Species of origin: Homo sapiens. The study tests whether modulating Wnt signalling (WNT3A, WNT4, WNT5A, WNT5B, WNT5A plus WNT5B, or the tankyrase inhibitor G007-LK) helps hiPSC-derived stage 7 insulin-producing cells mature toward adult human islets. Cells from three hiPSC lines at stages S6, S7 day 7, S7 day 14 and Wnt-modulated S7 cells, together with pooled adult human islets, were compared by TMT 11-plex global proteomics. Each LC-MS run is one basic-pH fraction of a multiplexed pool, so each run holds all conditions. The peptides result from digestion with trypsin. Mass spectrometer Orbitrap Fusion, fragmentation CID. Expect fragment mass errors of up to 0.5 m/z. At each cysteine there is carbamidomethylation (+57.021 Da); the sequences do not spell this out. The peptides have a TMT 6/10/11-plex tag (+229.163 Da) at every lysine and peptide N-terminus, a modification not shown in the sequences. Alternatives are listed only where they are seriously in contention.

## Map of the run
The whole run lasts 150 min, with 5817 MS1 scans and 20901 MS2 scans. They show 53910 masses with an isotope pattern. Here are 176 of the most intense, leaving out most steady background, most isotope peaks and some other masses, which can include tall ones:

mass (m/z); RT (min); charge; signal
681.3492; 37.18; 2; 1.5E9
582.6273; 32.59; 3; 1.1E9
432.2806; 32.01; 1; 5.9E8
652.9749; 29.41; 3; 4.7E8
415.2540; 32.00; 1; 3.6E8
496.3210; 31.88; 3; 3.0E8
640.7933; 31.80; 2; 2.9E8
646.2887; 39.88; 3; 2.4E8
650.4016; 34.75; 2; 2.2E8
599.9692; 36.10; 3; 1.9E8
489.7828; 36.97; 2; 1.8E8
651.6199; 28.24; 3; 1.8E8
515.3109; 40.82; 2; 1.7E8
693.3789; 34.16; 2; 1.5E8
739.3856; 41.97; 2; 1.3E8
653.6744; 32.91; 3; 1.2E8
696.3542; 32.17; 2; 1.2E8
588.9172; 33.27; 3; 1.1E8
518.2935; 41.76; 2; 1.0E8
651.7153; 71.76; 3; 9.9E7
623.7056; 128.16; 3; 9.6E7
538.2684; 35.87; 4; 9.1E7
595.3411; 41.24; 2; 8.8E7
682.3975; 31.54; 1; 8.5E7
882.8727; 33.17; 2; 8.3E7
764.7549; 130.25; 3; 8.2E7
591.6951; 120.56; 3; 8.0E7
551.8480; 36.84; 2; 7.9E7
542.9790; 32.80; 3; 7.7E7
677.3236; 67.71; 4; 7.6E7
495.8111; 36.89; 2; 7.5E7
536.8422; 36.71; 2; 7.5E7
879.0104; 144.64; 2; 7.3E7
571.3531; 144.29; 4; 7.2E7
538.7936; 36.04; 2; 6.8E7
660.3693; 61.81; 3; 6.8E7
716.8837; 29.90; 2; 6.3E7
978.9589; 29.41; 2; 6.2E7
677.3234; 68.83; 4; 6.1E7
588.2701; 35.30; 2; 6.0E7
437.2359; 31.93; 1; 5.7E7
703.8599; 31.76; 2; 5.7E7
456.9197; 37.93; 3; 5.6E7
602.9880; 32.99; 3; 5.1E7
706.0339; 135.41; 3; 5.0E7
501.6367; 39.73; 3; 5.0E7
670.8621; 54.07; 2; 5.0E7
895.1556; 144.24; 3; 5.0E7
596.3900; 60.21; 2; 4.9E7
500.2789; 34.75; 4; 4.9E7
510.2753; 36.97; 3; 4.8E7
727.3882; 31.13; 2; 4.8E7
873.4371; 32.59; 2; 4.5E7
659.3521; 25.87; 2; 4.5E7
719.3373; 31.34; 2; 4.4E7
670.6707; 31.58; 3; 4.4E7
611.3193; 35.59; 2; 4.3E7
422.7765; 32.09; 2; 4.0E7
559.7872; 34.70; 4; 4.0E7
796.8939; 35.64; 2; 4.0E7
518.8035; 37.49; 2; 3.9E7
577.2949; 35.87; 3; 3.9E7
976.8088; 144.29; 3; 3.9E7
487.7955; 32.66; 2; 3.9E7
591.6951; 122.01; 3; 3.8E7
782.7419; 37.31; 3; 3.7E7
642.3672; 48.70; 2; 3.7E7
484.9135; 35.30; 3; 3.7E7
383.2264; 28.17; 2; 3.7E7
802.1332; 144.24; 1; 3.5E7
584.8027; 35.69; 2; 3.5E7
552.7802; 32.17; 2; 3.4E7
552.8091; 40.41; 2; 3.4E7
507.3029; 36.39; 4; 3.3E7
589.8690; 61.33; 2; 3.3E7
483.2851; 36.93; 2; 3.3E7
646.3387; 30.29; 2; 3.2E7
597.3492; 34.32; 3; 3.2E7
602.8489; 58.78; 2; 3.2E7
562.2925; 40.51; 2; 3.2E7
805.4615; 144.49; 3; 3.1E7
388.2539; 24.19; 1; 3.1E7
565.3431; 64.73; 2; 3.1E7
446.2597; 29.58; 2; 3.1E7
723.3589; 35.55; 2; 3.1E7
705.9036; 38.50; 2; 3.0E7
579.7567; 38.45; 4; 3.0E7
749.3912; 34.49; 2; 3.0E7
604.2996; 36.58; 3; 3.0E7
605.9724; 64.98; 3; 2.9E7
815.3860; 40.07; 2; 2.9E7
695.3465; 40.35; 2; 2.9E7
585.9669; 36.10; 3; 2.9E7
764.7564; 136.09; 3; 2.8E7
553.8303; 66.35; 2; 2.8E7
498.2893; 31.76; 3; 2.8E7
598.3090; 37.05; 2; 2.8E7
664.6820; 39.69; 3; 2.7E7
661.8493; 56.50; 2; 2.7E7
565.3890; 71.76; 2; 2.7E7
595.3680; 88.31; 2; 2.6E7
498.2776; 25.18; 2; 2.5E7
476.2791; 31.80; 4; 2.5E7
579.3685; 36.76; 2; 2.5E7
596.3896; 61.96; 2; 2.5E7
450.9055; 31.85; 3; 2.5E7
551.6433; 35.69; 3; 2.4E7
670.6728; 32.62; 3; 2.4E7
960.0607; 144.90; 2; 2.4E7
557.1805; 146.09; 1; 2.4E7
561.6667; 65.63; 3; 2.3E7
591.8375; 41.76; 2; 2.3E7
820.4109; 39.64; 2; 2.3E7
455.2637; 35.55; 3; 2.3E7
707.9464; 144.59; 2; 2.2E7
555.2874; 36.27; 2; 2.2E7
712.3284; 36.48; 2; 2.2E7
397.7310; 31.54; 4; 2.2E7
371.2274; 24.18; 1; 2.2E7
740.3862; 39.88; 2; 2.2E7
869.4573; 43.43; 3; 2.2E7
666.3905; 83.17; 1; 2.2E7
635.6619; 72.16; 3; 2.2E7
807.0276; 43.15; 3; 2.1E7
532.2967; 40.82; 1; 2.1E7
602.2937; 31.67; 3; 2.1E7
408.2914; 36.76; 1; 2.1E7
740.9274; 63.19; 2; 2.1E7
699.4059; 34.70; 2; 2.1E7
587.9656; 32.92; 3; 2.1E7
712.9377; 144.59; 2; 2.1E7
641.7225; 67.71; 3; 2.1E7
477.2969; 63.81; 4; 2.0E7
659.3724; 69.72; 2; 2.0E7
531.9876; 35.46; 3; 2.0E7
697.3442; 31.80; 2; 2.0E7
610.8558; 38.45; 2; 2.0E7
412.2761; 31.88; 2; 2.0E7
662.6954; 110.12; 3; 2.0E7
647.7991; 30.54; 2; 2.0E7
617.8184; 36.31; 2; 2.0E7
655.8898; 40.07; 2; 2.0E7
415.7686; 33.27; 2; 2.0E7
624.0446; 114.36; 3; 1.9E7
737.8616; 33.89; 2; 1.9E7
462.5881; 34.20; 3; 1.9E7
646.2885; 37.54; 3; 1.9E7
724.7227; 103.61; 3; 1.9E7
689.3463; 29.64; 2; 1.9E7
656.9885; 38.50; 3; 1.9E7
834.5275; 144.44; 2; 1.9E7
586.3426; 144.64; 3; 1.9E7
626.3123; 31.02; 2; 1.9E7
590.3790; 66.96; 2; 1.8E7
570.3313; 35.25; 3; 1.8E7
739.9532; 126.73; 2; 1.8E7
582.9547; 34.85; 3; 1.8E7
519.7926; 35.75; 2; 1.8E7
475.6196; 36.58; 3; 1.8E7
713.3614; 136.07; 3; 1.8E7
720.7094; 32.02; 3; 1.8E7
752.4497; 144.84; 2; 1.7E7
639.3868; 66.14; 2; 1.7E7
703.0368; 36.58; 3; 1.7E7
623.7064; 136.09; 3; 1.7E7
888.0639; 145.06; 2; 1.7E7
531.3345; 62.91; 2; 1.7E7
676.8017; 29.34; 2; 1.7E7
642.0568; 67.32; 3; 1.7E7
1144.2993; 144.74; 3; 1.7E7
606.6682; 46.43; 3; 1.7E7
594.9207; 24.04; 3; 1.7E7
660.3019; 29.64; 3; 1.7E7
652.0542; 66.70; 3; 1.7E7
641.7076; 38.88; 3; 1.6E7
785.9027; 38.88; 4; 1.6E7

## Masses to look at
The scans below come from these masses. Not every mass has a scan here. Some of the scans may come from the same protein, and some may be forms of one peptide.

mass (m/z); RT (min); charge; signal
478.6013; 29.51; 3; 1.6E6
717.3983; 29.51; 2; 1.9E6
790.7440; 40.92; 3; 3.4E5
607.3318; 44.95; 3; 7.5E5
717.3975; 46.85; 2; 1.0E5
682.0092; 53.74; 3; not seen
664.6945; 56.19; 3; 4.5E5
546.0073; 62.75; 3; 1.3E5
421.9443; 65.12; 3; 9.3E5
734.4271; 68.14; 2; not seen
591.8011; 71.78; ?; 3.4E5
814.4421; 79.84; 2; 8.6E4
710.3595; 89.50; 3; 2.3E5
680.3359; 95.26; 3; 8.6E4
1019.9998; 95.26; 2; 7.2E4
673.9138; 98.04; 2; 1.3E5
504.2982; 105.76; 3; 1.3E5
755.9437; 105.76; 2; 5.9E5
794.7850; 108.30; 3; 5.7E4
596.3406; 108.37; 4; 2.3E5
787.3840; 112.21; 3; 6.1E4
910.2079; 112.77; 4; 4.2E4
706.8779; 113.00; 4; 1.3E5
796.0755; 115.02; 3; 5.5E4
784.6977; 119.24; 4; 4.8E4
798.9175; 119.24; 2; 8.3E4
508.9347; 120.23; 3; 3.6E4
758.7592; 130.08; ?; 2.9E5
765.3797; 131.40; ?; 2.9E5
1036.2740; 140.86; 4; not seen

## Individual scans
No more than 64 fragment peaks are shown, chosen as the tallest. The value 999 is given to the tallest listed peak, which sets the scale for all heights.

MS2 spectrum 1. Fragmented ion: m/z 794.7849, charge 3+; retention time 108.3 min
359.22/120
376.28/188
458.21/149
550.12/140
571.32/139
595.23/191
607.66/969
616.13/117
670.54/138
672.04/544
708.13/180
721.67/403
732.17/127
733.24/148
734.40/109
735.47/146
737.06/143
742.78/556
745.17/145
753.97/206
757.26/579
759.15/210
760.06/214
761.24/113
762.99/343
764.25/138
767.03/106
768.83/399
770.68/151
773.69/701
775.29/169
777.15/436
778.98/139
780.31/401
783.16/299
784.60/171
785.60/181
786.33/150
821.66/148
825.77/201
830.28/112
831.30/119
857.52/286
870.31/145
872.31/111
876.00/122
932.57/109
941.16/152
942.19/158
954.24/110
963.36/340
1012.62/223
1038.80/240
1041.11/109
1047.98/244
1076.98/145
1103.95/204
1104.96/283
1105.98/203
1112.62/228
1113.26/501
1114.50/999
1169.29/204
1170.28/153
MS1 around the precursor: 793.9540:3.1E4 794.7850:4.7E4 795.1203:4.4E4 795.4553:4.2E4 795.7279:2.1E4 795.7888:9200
Match: EVIVAKDEVAHTLTENR
Confidence: almost certain, 99%
Peaks accounted for: 733.24 y6 | 870.31 y7 | 821.66 y12++ | 963.36 y15++ | 1012.62 y16++ | 359.22 b1 | 458.21 b2 | 571.32 b3 | 670.54 b4 | 550.12 b6++ | 607.66 b7++ | 672.04 b8++ | 721.67 b9++ | 757.26 b10++ | 825.77 b11++ | 876.00 b12++ | 932.57 b13++ | 1047.98 b15++ | 1104.96 b16++

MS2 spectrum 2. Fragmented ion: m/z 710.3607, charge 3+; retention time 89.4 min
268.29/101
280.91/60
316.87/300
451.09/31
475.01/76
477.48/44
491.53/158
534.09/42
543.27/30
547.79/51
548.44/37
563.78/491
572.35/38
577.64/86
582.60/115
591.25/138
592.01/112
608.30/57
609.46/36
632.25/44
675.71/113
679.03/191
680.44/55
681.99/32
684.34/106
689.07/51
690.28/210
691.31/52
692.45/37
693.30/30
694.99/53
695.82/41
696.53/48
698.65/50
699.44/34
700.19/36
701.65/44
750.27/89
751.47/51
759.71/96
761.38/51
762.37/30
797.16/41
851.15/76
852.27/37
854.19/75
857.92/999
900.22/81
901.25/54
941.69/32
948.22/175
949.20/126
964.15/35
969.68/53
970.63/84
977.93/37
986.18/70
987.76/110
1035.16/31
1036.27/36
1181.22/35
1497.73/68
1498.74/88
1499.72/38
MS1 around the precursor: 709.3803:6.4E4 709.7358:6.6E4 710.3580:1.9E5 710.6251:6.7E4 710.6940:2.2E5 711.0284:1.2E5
Match: MRN[Deamidated]GYELSPTAAANFTR
Confidence: almost certain, 98%
Peaks accounted for: 679.03 y6 | 750.27 y7 | 851.15 y8 | 948.22 y9 | 1035.16 y10 | 632.25 b3 | 316.87 b3++ | 689.07 b4 | 491.53 b6++ | 547.79 b7++ | 1181.22 b8 | 591.25 b8++ | 690.28 b10++ | 761.38 b12++ | 977.93 b16++ | 964.15 b6-NH3 | 582.60 b8-NH3++ or b8-H2O++ | 949.20 y9 iso1

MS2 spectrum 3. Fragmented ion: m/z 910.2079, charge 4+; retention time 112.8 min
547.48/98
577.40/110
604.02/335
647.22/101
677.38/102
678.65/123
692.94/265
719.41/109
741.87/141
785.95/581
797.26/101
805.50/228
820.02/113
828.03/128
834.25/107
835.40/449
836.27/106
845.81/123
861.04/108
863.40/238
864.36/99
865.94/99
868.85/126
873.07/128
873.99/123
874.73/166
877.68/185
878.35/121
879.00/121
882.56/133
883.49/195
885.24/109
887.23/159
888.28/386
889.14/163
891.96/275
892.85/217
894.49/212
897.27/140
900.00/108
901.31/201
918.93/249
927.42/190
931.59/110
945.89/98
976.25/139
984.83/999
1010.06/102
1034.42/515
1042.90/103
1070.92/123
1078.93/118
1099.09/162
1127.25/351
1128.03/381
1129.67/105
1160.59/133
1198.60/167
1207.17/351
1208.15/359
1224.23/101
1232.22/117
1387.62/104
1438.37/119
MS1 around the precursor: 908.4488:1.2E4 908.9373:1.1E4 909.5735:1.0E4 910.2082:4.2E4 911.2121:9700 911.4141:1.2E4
Match: LPHSVTCSLCGEVDQNEETQDFEKK
Confidence: almost certain, 99%
Peaks accounted for: 984.83 y12++ | 1034.42 y13++ | 1099.09 y14++ | 1128.03 y15++ | 1387.62 y19++ | 1438.37 y20++ | 577.40 b3 | 692.94 b10++ | 785.95 b12++ | 835.40 b13++

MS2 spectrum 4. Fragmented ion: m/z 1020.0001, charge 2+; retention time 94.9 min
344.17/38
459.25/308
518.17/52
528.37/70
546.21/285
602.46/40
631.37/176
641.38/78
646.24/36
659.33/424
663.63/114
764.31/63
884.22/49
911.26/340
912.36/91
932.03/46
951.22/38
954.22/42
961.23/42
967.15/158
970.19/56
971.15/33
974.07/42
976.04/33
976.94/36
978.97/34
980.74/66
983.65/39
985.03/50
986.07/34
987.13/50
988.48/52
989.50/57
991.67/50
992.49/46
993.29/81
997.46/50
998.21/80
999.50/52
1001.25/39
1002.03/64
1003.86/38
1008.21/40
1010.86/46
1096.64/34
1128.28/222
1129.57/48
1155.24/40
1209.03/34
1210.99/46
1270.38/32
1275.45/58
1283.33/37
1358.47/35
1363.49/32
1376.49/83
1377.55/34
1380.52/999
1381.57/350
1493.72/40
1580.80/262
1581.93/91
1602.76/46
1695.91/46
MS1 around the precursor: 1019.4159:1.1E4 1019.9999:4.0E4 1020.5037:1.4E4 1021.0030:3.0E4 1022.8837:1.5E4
Match: NDSIPQEDFTPEVYR
Confidence: almost certain, 99%
Peaks accounted for: 764.31 y6 | 911.26 y7 | 1380.52 y11 | 1493.72 y12 | 1580.80 y13 | 344.17 b1 | 459.25 b2 | 546.21 b3 | 659.33 b4 | 884.22 b6 | 1128.28 b8 | 1275.45 b9 | 1376.49 b10 | 1602.76 b12 | 646.24 y5-NH3 | 1363.49 y11-NH3 | 528.37 b3-H2O | 641.38 b4-H2O | 1358.47 b10-H2O | 518.17 a3 | 631.37 a4 | 912.36 y7 iso1 | 1377.55 b10 iso1 | 1381.57 y11 iso1 | 1581.93 y13 iso1

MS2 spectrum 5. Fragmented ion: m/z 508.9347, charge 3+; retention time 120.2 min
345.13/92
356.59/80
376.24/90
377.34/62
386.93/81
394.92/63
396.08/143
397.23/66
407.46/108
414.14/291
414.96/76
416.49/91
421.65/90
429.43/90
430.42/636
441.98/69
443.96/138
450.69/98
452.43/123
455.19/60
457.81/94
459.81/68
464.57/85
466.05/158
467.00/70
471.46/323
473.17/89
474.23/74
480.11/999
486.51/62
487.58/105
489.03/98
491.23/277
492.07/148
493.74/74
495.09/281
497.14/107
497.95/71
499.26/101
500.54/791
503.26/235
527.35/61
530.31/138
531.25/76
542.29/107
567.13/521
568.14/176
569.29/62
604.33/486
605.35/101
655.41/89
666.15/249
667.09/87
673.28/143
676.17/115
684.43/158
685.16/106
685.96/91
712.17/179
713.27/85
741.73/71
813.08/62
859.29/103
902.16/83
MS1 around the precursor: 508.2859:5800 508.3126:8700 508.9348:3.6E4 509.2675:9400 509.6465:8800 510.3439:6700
Match: TGPLNFVTCMR
Confidence: highly likely, 90%
Peaks accounted for: 466.05 y3 | 567.13 y4 | 666.15 y5 | 813.08 y6 | 712.17 b5 | 356.59 b5++ | 859.29 b6 | 430.42 b6++ | 480.11 b7++ | 530.31 b8++ | 455.19 y7-H2O++ | 568.14 y4 iso1 | 667.09 y5 iso1 | 713.27 b5 iso1

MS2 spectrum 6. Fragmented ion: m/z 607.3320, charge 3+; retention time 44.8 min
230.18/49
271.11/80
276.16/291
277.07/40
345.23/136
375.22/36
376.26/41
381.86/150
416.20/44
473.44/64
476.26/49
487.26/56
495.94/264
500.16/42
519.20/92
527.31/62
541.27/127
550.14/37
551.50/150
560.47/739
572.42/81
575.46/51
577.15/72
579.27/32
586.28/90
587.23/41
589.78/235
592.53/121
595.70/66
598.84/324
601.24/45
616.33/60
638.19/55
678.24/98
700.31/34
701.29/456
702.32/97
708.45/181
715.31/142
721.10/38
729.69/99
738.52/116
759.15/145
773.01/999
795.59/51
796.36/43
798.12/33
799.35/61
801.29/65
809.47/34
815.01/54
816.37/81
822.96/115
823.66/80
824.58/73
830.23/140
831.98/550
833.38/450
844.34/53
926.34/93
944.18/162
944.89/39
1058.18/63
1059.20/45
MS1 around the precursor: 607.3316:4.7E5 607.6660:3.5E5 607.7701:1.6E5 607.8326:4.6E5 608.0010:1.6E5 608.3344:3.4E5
Match: DQLDEVEKETR
Confidence: almost certain, 99%
Peaks accounted for: 276.16 y2 | 381.86 y4++ | 495.94 y6++ | 560.47 y7++ | 738.52 y10++ | 345.23 b1 | 586.28 b3 | 701.29 b4 | 830.23 b5 | 708.45 b8++ | 773.01 b9++ | 823.66 b10++ | 551.50 y7-H2O++ | 587.23 b3 iso1 | 702.32 b4 iso1

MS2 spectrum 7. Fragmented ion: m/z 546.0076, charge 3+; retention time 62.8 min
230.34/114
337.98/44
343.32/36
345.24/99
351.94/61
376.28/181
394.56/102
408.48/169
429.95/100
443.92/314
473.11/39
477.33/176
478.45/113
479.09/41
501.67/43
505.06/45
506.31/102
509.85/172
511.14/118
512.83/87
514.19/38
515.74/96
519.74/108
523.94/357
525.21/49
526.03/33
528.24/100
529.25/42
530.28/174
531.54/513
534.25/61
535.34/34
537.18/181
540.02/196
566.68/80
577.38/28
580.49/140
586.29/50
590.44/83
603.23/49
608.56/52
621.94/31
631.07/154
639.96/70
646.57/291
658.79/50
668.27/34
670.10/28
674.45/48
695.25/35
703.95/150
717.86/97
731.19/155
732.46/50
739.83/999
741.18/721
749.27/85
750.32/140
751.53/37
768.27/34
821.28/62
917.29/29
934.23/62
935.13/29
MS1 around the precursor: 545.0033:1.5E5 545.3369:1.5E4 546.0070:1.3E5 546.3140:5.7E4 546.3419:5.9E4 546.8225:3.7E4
Match: DKLACITK
Confidence: almost certain, 99%
Peaks accounted for: 376.28 y1 | 477.33 y2 | 590.44 y3 | 750.32 y4 | 646.57 y7++ | 345.24 b1 | 408.48 b3++ | 443.92 b4++ | 523.94 b5++ | 580.49 b6++ | 631.07 b7++ | 674.45 a2 | 540.02 precursor-H2O+++

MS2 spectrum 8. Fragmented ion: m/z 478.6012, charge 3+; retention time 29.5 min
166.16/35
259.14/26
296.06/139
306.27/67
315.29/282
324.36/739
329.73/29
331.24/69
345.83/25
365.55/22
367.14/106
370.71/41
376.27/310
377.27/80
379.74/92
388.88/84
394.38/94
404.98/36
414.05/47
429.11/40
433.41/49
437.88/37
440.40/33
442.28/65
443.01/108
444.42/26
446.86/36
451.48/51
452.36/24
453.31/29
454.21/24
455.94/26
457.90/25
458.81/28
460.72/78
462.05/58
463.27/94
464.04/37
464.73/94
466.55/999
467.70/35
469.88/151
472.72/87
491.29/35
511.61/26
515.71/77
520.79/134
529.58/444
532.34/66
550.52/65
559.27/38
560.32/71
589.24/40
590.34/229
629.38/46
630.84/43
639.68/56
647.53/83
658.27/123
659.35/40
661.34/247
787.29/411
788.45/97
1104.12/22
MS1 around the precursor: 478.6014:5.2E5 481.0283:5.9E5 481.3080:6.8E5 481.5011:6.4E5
Match: EAVEEPSSK
Confidence: almost certain, 99%
Peaks accounted for: 376.27 y1 | 463.27 y2 | 550.52 y3 | 647.53 y4 | 324.36 y4++ | 388.88 y5++ | 453.31 y6++ | 658.27 b4 | 329.73 b4++ | 787.29 b5 | 394.38 b5++ | 443.01 b6++ | 532.34 y3-H2O | 315.29 y4-H2O++ | 379.74 y5-H2O++ | 520.79 b8-H2O++ | 331.24 a1 | 472.72 precursor-H2O+++ | 377.27 y1 iso1 | 659.35 b4 iso1 | 788.45 b5 iso1

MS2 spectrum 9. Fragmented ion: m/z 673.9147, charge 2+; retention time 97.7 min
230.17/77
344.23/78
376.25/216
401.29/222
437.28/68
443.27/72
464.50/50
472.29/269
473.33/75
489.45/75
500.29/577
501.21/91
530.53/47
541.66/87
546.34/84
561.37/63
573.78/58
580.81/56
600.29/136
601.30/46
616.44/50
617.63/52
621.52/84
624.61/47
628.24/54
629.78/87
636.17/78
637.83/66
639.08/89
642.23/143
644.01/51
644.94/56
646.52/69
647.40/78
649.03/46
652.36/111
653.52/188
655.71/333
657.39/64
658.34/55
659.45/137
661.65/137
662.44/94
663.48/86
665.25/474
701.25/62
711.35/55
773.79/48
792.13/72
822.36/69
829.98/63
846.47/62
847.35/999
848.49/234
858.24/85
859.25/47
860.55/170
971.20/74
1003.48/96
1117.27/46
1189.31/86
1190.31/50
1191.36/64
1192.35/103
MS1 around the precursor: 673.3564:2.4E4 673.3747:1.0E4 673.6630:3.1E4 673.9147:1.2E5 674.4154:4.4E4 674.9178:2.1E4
Match: NGVPNFLK
Confidence: almost certain, 99%
Peaks accounted for: 376.25 y1 | 489.45 y2 | 636.17 y3 | 847.35 y5 | 1003.48 y7 | 344.23 b1 | 401.29 b2 | 500.29 b3 | 711.35 b5 | 858.24 b6 | 472.29 a3 or y2-NH3 | 665.25 precursor-H2O++ | 501.21 b3 iso1 | 848.49 y5 iso1 | 859.25 b6 iso1

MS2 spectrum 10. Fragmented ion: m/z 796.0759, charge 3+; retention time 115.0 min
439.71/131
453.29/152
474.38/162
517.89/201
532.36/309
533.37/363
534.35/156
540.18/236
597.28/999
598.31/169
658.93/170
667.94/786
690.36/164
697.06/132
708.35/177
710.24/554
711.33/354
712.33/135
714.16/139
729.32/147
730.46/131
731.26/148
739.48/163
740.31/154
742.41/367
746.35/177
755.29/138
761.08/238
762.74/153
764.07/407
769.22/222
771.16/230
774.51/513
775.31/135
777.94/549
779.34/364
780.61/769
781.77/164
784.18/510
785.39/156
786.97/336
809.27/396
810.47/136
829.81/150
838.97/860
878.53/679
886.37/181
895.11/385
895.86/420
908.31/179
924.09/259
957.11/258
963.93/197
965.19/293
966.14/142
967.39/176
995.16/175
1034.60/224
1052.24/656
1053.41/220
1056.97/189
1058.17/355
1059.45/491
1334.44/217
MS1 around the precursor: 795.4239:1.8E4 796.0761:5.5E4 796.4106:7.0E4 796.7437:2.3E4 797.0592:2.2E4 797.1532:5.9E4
Match: EFTTAVSSPGGQSVVLGSYDR
Confidence: almost certain, 99%
Peaks accounted for: 453.29 y3 | 540.18 y4 | 597.28 y5 | 710.24 y6 | 809.27 y7 | 908.31 y8 | 1334.44 y13 | 667.94 y13++ | 755.29 y15++ | 708.35 b4 | 779.34 b5 | 878.53 b6 | 838.97 b15++ | 895.86 b16++ | 924.09 b17++ | 967.39 b18++ | 690.36 b4-H2O | 829.81 b15-H2O++ | 886.37 b16-H2O++ | 598.31 y5 iso1

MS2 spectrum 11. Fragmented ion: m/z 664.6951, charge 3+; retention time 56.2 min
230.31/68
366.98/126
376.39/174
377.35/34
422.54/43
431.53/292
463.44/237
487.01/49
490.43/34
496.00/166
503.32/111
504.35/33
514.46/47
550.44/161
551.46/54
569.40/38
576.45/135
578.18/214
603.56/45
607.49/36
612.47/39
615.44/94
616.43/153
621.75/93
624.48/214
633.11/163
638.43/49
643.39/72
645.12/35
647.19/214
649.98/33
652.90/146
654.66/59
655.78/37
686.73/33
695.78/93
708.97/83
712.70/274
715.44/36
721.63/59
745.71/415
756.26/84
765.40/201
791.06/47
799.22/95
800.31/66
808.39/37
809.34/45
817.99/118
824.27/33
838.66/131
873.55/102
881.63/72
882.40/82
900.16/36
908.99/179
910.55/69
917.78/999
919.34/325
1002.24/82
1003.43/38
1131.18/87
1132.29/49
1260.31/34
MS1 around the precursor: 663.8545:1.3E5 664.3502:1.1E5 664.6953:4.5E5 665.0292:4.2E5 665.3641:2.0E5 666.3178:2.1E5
Match: SGELEQEEERLSK
Confidence: almost certain, 99%
Peaks accounted for: 376.39 y1 | 463.44 y2 | 576.45 y3 | 366.98 y4++ | 431.53 y5++ | 496.00 y6++ | 624.48 y8++ | 745.71 y10++ | 838.66 y12++ | 503.32 b3 | 616.43 b4 | 873.55 b6 | 708.97 b10++ | 765.40 b11++ | 487.01 y6-H2O++ | 615.44 y8-H2O++ | 377.35 y1 iso1 | 504.35 b3 iso1

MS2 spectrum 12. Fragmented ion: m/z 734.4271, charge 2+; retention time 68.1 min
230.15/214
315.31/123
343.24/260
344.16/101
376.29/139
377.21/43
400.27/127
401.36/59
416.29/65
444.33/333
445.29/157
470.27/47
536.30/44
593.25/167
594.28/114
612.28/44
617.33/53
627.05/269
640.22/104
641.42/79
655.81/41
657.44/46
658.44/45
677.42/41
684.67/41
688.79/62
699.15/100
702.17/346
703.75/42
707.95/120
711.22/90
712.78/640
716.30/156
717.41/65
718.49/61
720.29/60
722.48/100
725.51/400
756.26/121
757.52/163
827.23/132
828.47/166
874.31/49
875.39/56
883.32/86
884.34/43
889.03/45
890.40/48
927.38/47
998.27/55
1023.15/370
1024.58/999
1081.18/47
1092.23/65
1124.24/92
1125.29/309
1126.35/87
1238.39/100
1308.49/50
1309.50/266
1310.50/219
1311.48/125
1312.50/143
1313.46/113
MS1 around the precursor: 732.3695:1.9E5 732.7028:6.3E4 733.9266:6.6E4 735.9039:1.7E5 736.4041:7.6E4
Match: LTPVAYGCK isolated at M+1
Confidence: highly likely, 90%
Peaks accounted for: 376.29 y1 | 536.30 y2 | 593.25 y3 | 756.26 y4 | 827.23 y5 | 1023.15 y7 | 343.24 b1 | 444.33 b2 | 640.22 b4 | 711.22 b5 | 874.31 b6 | 315.31 a1 | 416.29 a2 | 612.28 a4 | 377.21 y1 iso1

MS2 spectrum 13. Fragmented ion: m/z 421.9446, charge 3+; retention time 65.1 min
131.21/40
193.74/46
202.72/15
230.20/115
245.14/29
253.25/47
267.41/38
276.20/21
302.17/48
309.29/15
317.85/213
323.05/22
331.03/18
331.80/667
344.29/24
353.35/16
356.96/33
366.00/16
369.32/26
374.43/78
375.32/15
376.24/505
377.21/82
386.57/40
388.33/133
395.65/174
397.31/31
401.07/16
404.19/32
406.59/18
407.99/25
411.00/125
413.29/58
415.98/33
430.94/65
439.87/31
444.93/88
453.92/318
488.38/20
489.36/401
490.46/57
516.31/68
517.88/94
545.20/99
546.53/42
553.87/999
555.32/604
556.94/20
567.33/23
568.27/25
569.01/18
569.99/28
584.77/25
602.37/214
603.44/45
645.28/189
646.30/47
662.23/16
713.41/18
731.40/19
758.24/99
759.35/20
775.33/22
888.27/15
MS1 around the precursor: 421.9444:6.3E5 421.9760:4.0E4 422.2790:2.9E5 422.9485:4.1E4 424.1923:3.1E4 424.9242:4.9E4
Match: TPPHLLK
Confidence: more likely than not, 75%
Also possible: FGDLILK (less likely, 10%); other (less likely, 15%)
Peaks accounted for (best match): 376.24 y1 | 489.36 y2 | 602.37 y3 | 331.80 b4++ | 775.33 b5 | 388.33 b5++ | 444.93 b6++ | 377.21 y1 iso1 | 490.46 y2 iso1 | 603.44 y3 iso1

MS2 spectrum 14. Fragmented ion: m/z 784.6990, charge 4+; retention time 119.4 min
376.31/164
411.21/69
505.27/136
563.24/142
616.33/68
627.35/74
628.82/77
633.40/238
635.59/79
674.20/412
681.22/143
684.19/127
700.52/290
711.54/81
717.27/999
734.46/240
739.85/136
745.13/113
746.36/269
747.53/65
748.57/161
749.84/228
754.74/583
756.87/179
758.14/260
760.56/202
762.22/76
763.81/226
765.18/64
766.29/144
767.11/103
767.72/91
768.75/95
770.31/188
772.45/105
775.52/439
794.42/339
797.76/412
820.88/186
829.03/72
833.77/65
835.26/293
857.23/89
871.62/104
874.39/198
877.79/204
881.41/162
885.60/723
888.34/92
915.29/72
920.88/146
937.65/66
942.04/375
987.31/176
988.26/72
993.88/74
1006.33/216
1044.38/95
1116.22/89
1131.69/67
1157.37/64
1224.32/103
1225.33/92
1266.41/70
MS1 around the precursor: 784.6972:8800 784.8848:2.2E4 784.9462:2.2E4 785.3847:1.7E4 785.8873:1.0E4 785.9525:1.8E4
Match: KLNQQAEELQEIHEIQLQEK
Confidence: almost certain, 99%
Peaks accounted for: 376.31 y1 | 505.27 y2 | 633.40 y3 | 746.36 y4 | 874.39 y5 | 627.35 y8++ | 748.57 y10++ | 756.87 b9++ | 820.88 b10++ | 885.60 b11++ | 942.04 b12++ | 674.20 b13+++ | 717.27 b14+++ | 1131.69 b15++ | 754.74 b15+++ | 797.76 b16+++ | 835.26 b17+++ | 616.33 y3-NH3 | 700.52 b2 or b8++ | 747.53 y4 iso1

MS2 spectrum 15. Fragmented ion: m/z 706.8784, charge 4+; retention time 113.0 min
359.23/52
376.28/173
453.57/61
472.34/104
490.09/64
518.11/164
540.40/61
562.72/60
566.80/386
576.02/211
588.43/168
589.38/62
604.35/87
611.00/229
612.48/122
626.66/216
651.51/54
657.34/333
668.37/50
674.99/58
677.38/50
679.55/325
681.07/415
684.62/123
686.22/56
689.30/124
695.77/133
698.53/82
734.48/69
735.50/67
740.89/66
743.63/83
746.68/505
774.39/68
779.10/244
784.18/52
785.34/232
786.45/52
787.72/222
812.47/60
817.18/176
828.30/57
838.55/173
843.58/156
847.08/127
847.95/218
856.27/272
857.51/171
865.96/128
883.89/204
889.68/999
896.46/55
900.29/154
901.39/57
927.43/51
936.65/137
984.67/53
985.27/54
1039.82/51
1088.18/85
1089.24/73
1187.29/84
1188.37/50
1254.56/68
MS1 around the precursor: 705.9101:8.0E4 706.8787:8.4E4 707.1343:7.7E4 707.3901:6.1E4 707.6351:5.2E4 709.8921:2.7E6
Match: EIPTDAPWEAQHADKWDK
Confidence: almost certain, 99%
Peaks accounted for: 376.28 y1 | 677.38 y3 | 611.00 y6++ | 679.55 y7++ | 743.63 y8++ | 779.10 y9++ | 843.58 y10++ | 562.72 y10+++ | 936.65 y11++ | 985.27 y12++ | 657.34 y12+++ | 681.07 y13+++ | 472.34 b2 | 785.34 b5 | 856.27 b6 | 838.55 b13++ | 786.45 b5 iso1

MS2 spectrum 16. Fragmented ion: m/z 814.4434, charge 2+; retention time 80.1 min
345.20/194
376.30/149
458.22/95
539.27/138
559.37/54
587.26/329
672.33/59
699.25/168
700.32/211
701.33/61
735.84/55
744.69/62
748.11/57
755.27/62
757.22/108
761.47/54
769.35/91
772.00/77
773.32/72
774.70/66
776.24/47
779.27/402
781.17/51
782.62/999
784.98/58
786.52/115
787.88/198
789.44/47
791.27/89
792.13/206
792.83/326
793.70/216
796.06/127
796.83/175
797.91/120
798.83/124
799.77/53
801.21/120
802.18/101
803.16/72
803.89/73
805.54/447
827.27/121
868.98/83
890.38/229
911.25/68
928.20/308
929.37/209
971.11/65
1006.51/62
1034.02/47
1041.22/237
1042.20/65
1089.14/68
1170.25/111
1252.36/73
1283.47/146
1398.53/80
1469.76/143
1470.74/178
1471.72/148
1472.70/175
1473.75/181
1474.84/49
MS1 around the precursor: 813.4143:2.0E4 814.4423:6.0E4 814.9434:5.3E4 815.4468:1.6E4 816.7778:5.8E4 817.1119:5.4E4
Match: DLELTQCYK
Confidence: almost certain, 99%
Peaks accounted for: 376.30 y1 | 539.27 y2 | 699.25 y3 | 827.27 y4 | 928.20 y5 | 1041.22 y6 | 1283.47 y8 | 345.20 b1 | 458.22 b2 | 587.26 b3 | 700.32 b4 | 801.21 b5 | 1252.36 b8 | 559.37 a3 | 672.33 a4 | 773.32 a5 | 805.54 precursor-H2O++ | 701.33 b4 iso1 | 1042.20 y6 iso1

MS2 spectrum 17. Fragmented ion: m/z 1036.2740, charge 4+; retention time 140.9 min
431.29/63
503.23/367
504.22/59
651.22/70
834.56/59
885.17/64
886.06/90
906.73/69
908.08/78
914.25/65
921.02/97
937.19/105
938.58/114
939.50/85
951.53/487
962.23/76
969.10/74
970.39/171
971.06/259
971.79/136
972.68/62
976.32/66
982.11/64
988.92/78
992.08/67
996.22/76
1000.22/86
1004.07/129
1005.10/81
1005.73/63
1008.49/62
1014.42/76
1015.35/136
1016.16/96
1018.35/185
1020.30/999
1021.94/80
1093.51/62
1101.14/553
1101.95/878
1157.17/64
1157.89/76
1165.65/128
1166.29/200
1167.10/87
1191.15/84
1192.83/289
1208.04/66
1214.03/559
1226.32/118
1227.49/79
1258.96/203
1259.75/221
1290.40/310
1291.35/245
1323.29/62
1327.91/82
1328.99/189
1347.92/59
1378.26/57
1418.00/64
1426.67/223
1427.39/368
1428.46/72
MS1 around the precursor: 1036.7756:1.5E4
Match: TGDPNM[Oxidation]GDSAVPTHWEPYTTENSGYLEITKK
Confidence: highly likely, 90%
Peaks accounted for: 834.56 y3 | 921.02 y12++ | 971.79 y13++ | 1101.95 y15++ | 1166.29 y16++ | 1258.96 y17++ | 1327.91 y18++ | 1378.26 y19++ | 1426.67 y20++ | 951.53 y20+++ | 1214.03 y28+++ | 503.23 b3 | 1290.40 b11 | 906.73 b15++ | 971.06 b16++ | 1101.14 b18++ | 1157.17 y16-H2O++ | 1015.35 b8-H2O | 504.22 b3 iso1 | 1016.16 b8-H2O iso1 | 1291.35 b11 iso1

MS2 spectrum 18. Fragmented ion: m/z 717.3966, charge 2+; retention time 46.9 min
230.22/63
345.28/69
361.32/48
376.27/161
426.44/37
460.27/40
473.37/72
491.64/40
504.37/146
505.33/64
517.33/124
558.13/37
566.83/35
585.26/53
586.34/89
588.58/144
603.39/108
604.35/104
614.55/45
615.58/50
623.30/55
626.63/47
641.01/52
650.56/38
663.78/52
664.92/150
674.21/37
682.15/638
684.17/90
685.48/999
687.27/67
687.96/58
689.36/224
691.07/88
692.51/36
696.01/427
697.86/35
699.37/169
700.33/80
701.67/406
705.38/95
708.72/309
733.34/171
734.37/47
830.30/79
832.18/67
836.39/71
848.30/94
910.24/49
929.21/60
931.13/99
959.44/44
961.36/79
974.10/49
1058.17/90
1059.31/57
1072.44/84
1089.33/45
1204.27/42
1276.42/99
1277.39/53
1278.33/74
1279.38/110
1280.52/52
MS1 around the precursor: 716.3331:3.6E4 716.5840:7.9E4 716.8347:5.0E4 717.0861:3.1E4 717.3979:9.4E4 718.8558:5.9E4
Match: DQLDEVEK
Confidence: almost certain, 99%
Peaks accounted for: 376.27 y1 | 733.34 y4 | 848.30 y5 | 345.28 b1 | 473.37 b2 | 586.34 b3 | 1072.44 y7-NH3 | 684.17 b4-NH3 | 708.72 precursor-H2O++ | 734.37 y4 iso1

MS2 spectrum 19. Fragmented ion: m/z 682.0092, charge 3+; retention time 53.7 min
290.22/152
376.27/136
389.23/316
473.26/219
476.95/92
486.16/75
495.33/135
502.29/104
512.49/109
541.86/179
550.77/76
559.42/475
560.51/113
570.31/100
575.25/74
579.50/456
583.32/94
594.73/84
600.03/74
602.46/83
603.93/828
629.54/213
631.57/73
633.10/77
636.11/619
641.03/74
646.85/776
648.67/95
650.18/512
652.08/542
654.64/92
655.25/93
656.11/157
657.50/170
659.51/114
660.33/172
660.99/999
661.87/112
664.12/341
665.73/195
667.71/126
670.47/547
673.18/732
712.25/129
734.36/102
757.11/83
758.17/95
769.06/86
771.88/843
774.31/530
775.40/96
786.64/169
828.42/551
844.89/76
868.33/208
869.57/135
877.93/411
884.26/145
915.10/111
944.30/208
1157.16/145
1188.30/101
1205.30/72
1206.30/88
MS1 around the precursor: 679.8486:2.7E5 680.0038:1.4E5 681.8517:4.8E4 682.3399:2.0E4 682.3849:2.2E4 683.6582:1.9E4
Match: GPQAEGDSEGLSQGLVDR
Confidence: almost certain, 99%
Peaks accounted for: 290.22 y2 | 389.23 y3 | 502.29 y4 | 559.42 y5 | 774.31 y7 | 944.30 y9 | 583.32 b4 | 712.25 b5 | 884.26 b7 | 486.16 b8++ | 550.77 b9++ | 579.50 b10++ | 636.11 b11++ | 771.88 b14++ | 828.42 b15++ | 877.93 b16++ | 495.33 b3-NH3 | 541.86 b9-H2O++ | 570.31 b10-H2O++ | 670.47 b12-H2O++ | 734.36 b13-H2O++ | 560.51 y5 iso1 | 775.40 y7 iso1

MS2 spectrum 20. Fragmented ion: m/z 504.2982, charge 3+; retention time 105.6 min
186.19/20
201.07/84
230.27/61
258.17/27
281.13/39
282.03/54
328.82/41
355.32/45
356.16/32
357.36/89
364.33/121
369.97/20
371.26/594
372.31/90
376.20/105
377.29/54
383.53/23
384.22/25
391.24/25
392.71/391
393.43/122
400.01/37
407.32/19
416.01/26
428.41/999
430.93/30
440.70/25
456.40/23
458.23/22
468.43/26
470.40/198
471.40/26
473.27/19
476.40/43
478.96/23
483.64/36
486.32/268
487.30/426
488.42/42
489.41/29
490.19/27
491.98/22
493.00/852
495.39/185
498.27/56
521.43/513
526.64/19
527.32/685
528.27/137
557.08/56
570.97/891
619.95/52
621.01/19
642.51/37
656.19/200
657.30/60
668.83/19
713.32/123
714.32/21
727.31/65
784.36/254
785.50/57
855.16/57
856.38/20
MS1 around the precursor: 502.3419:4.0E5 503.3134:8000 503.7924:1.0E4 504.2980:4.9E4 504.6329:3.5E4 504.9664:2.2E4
Match: ILADAAAEGVPVR
Confidence: almost certain, 99%
Peaks accounted for: 371.26 y3 | 470.40 y4 | 656.19 y6 | 328.82 y6++ | 727.31 y7 | 364.33 y7++ | 456.40 b2 | 642.51 b4 | 713.32 b5 | 357.36 b5++ | 784.36 b6 | 392.71 b6++ | 521.43 b9++ | 570.97 b10++ | 428.41 b7++ or a2 | 493.00 b8++ or y10++ | 527.32 y5 or b3 | 372.31 y3 iso1 | 471.40 y4 iso1 | 657.30 y6 iso1 | 714.32 b5 iso1 | 785.50 b6 iso1

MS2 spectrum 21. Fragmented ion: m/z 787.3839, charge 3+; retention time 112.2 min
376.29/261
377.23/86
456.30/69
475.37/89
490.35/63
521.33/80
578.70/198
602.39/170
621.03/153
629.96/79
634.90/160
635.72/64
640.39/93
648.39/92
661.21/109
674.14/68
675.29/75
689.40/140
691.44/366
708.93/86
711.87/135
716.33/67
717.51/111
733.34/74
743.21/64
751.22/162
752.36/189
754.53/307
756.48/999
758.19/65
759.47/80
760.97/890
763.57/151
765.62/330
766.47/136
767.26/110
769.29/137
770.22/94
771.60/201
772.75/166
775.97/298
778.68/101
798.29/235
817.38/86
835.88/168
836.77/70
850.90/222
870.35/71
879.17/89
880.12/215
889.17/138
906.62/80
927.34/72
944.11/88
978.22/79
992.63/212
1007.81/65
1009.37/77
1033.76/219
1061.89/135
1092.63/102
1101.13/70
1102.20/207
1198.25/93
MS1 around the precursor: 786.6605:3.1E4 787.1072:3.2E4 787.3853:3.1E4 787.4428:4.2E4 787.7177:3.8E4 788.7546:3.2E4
Match: LIEMNGGGTGCNHELEMIR
Confidence: almost certain, 99%
Peaks accounted for: 661.21 y5 | 521.33 y8++ | 708.93 y12++ | 765.62 y14++ | 1009.37 y18++ | 456.30 b2 | 716.33 b4 | 717.51 b12++

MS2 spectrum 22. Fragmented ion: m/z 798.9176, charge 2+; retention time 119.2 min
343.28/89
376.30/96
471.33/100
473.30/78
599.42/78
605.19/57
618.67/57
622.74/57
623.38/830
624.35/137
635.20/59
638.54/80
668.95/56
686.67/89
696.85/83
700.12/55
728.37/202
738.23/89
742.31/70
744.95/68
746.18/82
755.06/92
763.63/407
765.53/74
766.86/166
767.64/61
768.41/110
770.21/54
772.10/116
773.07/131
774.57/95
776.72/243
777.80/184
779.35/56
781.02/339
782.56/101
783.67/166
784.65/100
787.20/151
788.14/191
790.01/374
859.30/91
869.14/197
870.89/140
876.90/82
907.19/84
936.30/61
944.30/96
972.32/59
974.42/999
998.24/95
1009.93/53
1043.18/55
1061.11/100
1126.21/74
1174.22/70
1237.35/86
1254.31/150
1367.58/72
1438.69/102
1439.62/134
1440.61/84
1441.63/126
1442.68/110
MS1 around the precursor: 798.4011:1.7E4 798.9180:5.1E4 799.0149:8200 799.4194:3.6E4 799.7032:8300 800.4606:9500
Match: LQQEMDSLTFR
Confidence: almost certain, 99%
Peaks accounted for: 623.38 y5 | 738.23 y6 | 869.14 y7 | 998.24 y8 | 1254.31 y10 | 343.28 b1 | 471.33 b2 | 599.42 b3 | 728.37 b4 | 859.30 b5 | 974.42 b6 | 605.19 y5-H2O | 790.01 precursor-H2O++ | 624.35 y5 iso1

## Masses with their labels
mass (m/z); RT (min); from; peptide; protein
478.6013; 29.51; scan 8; EAVEEPSSK; CHGA
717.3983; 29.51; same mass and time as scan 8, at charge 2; EAVEEPSSK; CHGA
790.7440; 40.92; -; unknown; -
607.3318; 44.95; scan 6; DQLDEVEKETR; ITSN1
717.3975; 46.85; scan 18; DQLDEVEK; ITSN1
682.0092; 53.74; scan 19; GPQAEGDSEGLSQGLVDR; CHGA
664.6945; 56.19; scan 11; SGELEQEEERLSK; CHGA
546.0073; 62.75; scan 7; DKLACITK; RABGEF1
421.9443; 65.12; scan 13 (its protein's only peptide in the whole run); TPPHLLK (uncertain); GALNT18, if the peptide is right (rests on one peptide)
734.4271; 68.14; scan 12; LTPVAYGCK isolated at M+1; PFKFB2 (or a close relative)
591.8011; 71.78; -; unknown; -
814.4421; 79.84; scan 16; DLELTQCYK; AKAP9
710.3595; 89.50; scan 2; MRN[Deamidated]GYELSPTAAANFTR; PSMB2
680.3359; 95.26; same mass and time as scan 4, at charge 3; NDSIPQEDFTPEVYR; PLCB1
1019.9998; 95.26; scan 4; NDSIPQEDFTPEVYR; PLCB1
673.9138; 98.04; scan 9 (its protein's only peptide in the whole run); NGVPNFLK; PCTP (rests on one peptide)
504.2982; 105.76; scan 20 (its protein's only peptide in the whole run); ILADAAAEGVPVR; YIF1B (rests on one peptide)
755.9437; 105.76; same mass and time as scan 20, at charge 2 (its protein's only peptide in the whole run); ILADAAAEGVPVR; YIF1B (rests on one peptide)
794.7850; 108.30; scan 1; EVIVAKDEVAHTLTENR; AKT1
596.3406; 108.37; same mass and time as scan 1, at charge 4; EVIVAKDEVAHTLTENR; AKT1
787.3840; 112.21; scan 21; LIEMNGGGTGCNHELEMIR; AKAP9
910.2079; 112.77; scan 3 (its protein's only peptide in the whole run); LPHSVTCSLCGEVDQNEETQDFEKK; KDM2A (rests on one peptide)
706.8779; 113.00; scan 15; EIPTDAPWEAQHADKWDK; MAOA
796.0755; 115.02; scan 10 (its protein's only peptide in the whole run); EFTTAVSSPGGQSVVLGSYDR; IFT172 (rests on one peptide)
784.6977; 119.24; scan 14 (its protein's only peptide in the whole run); KLNQQAEELQEIHEIQLQEK; GOLGA4 (rests on one peptide)
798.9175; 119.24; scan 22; LQQEMDSLTFR; PPP1R21
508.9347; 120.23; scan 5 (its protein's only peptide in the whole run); TGPLNFVTCMR; C11orf54 (rests on one peptide)
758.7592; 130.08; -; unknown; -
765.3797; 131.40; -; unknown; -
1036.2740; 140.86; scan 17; TGDPNM[Oxidation]GDSAVPTHWEPYTTENSGYLEITKK; CEL

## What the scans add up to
- Scans 6 and 18: 2 peptides of Intersectin-1 (ITSN1, Q15811). These scans cover residues 584-594 of its 1721 residues.
- Scans 8, 11 and 19: 3 peptides of Chromogranin-A (CHGA, P10645). These scans cover residues 119-127, 196-213 and 322-334 of its 457 residues.
- Scans 16 and 21: 2 peptides of A-kinase anchor protein 9 (AKAP9, Q99996). These scans cover residues 2512-2520 and 3498-3516 of its 3907 residues.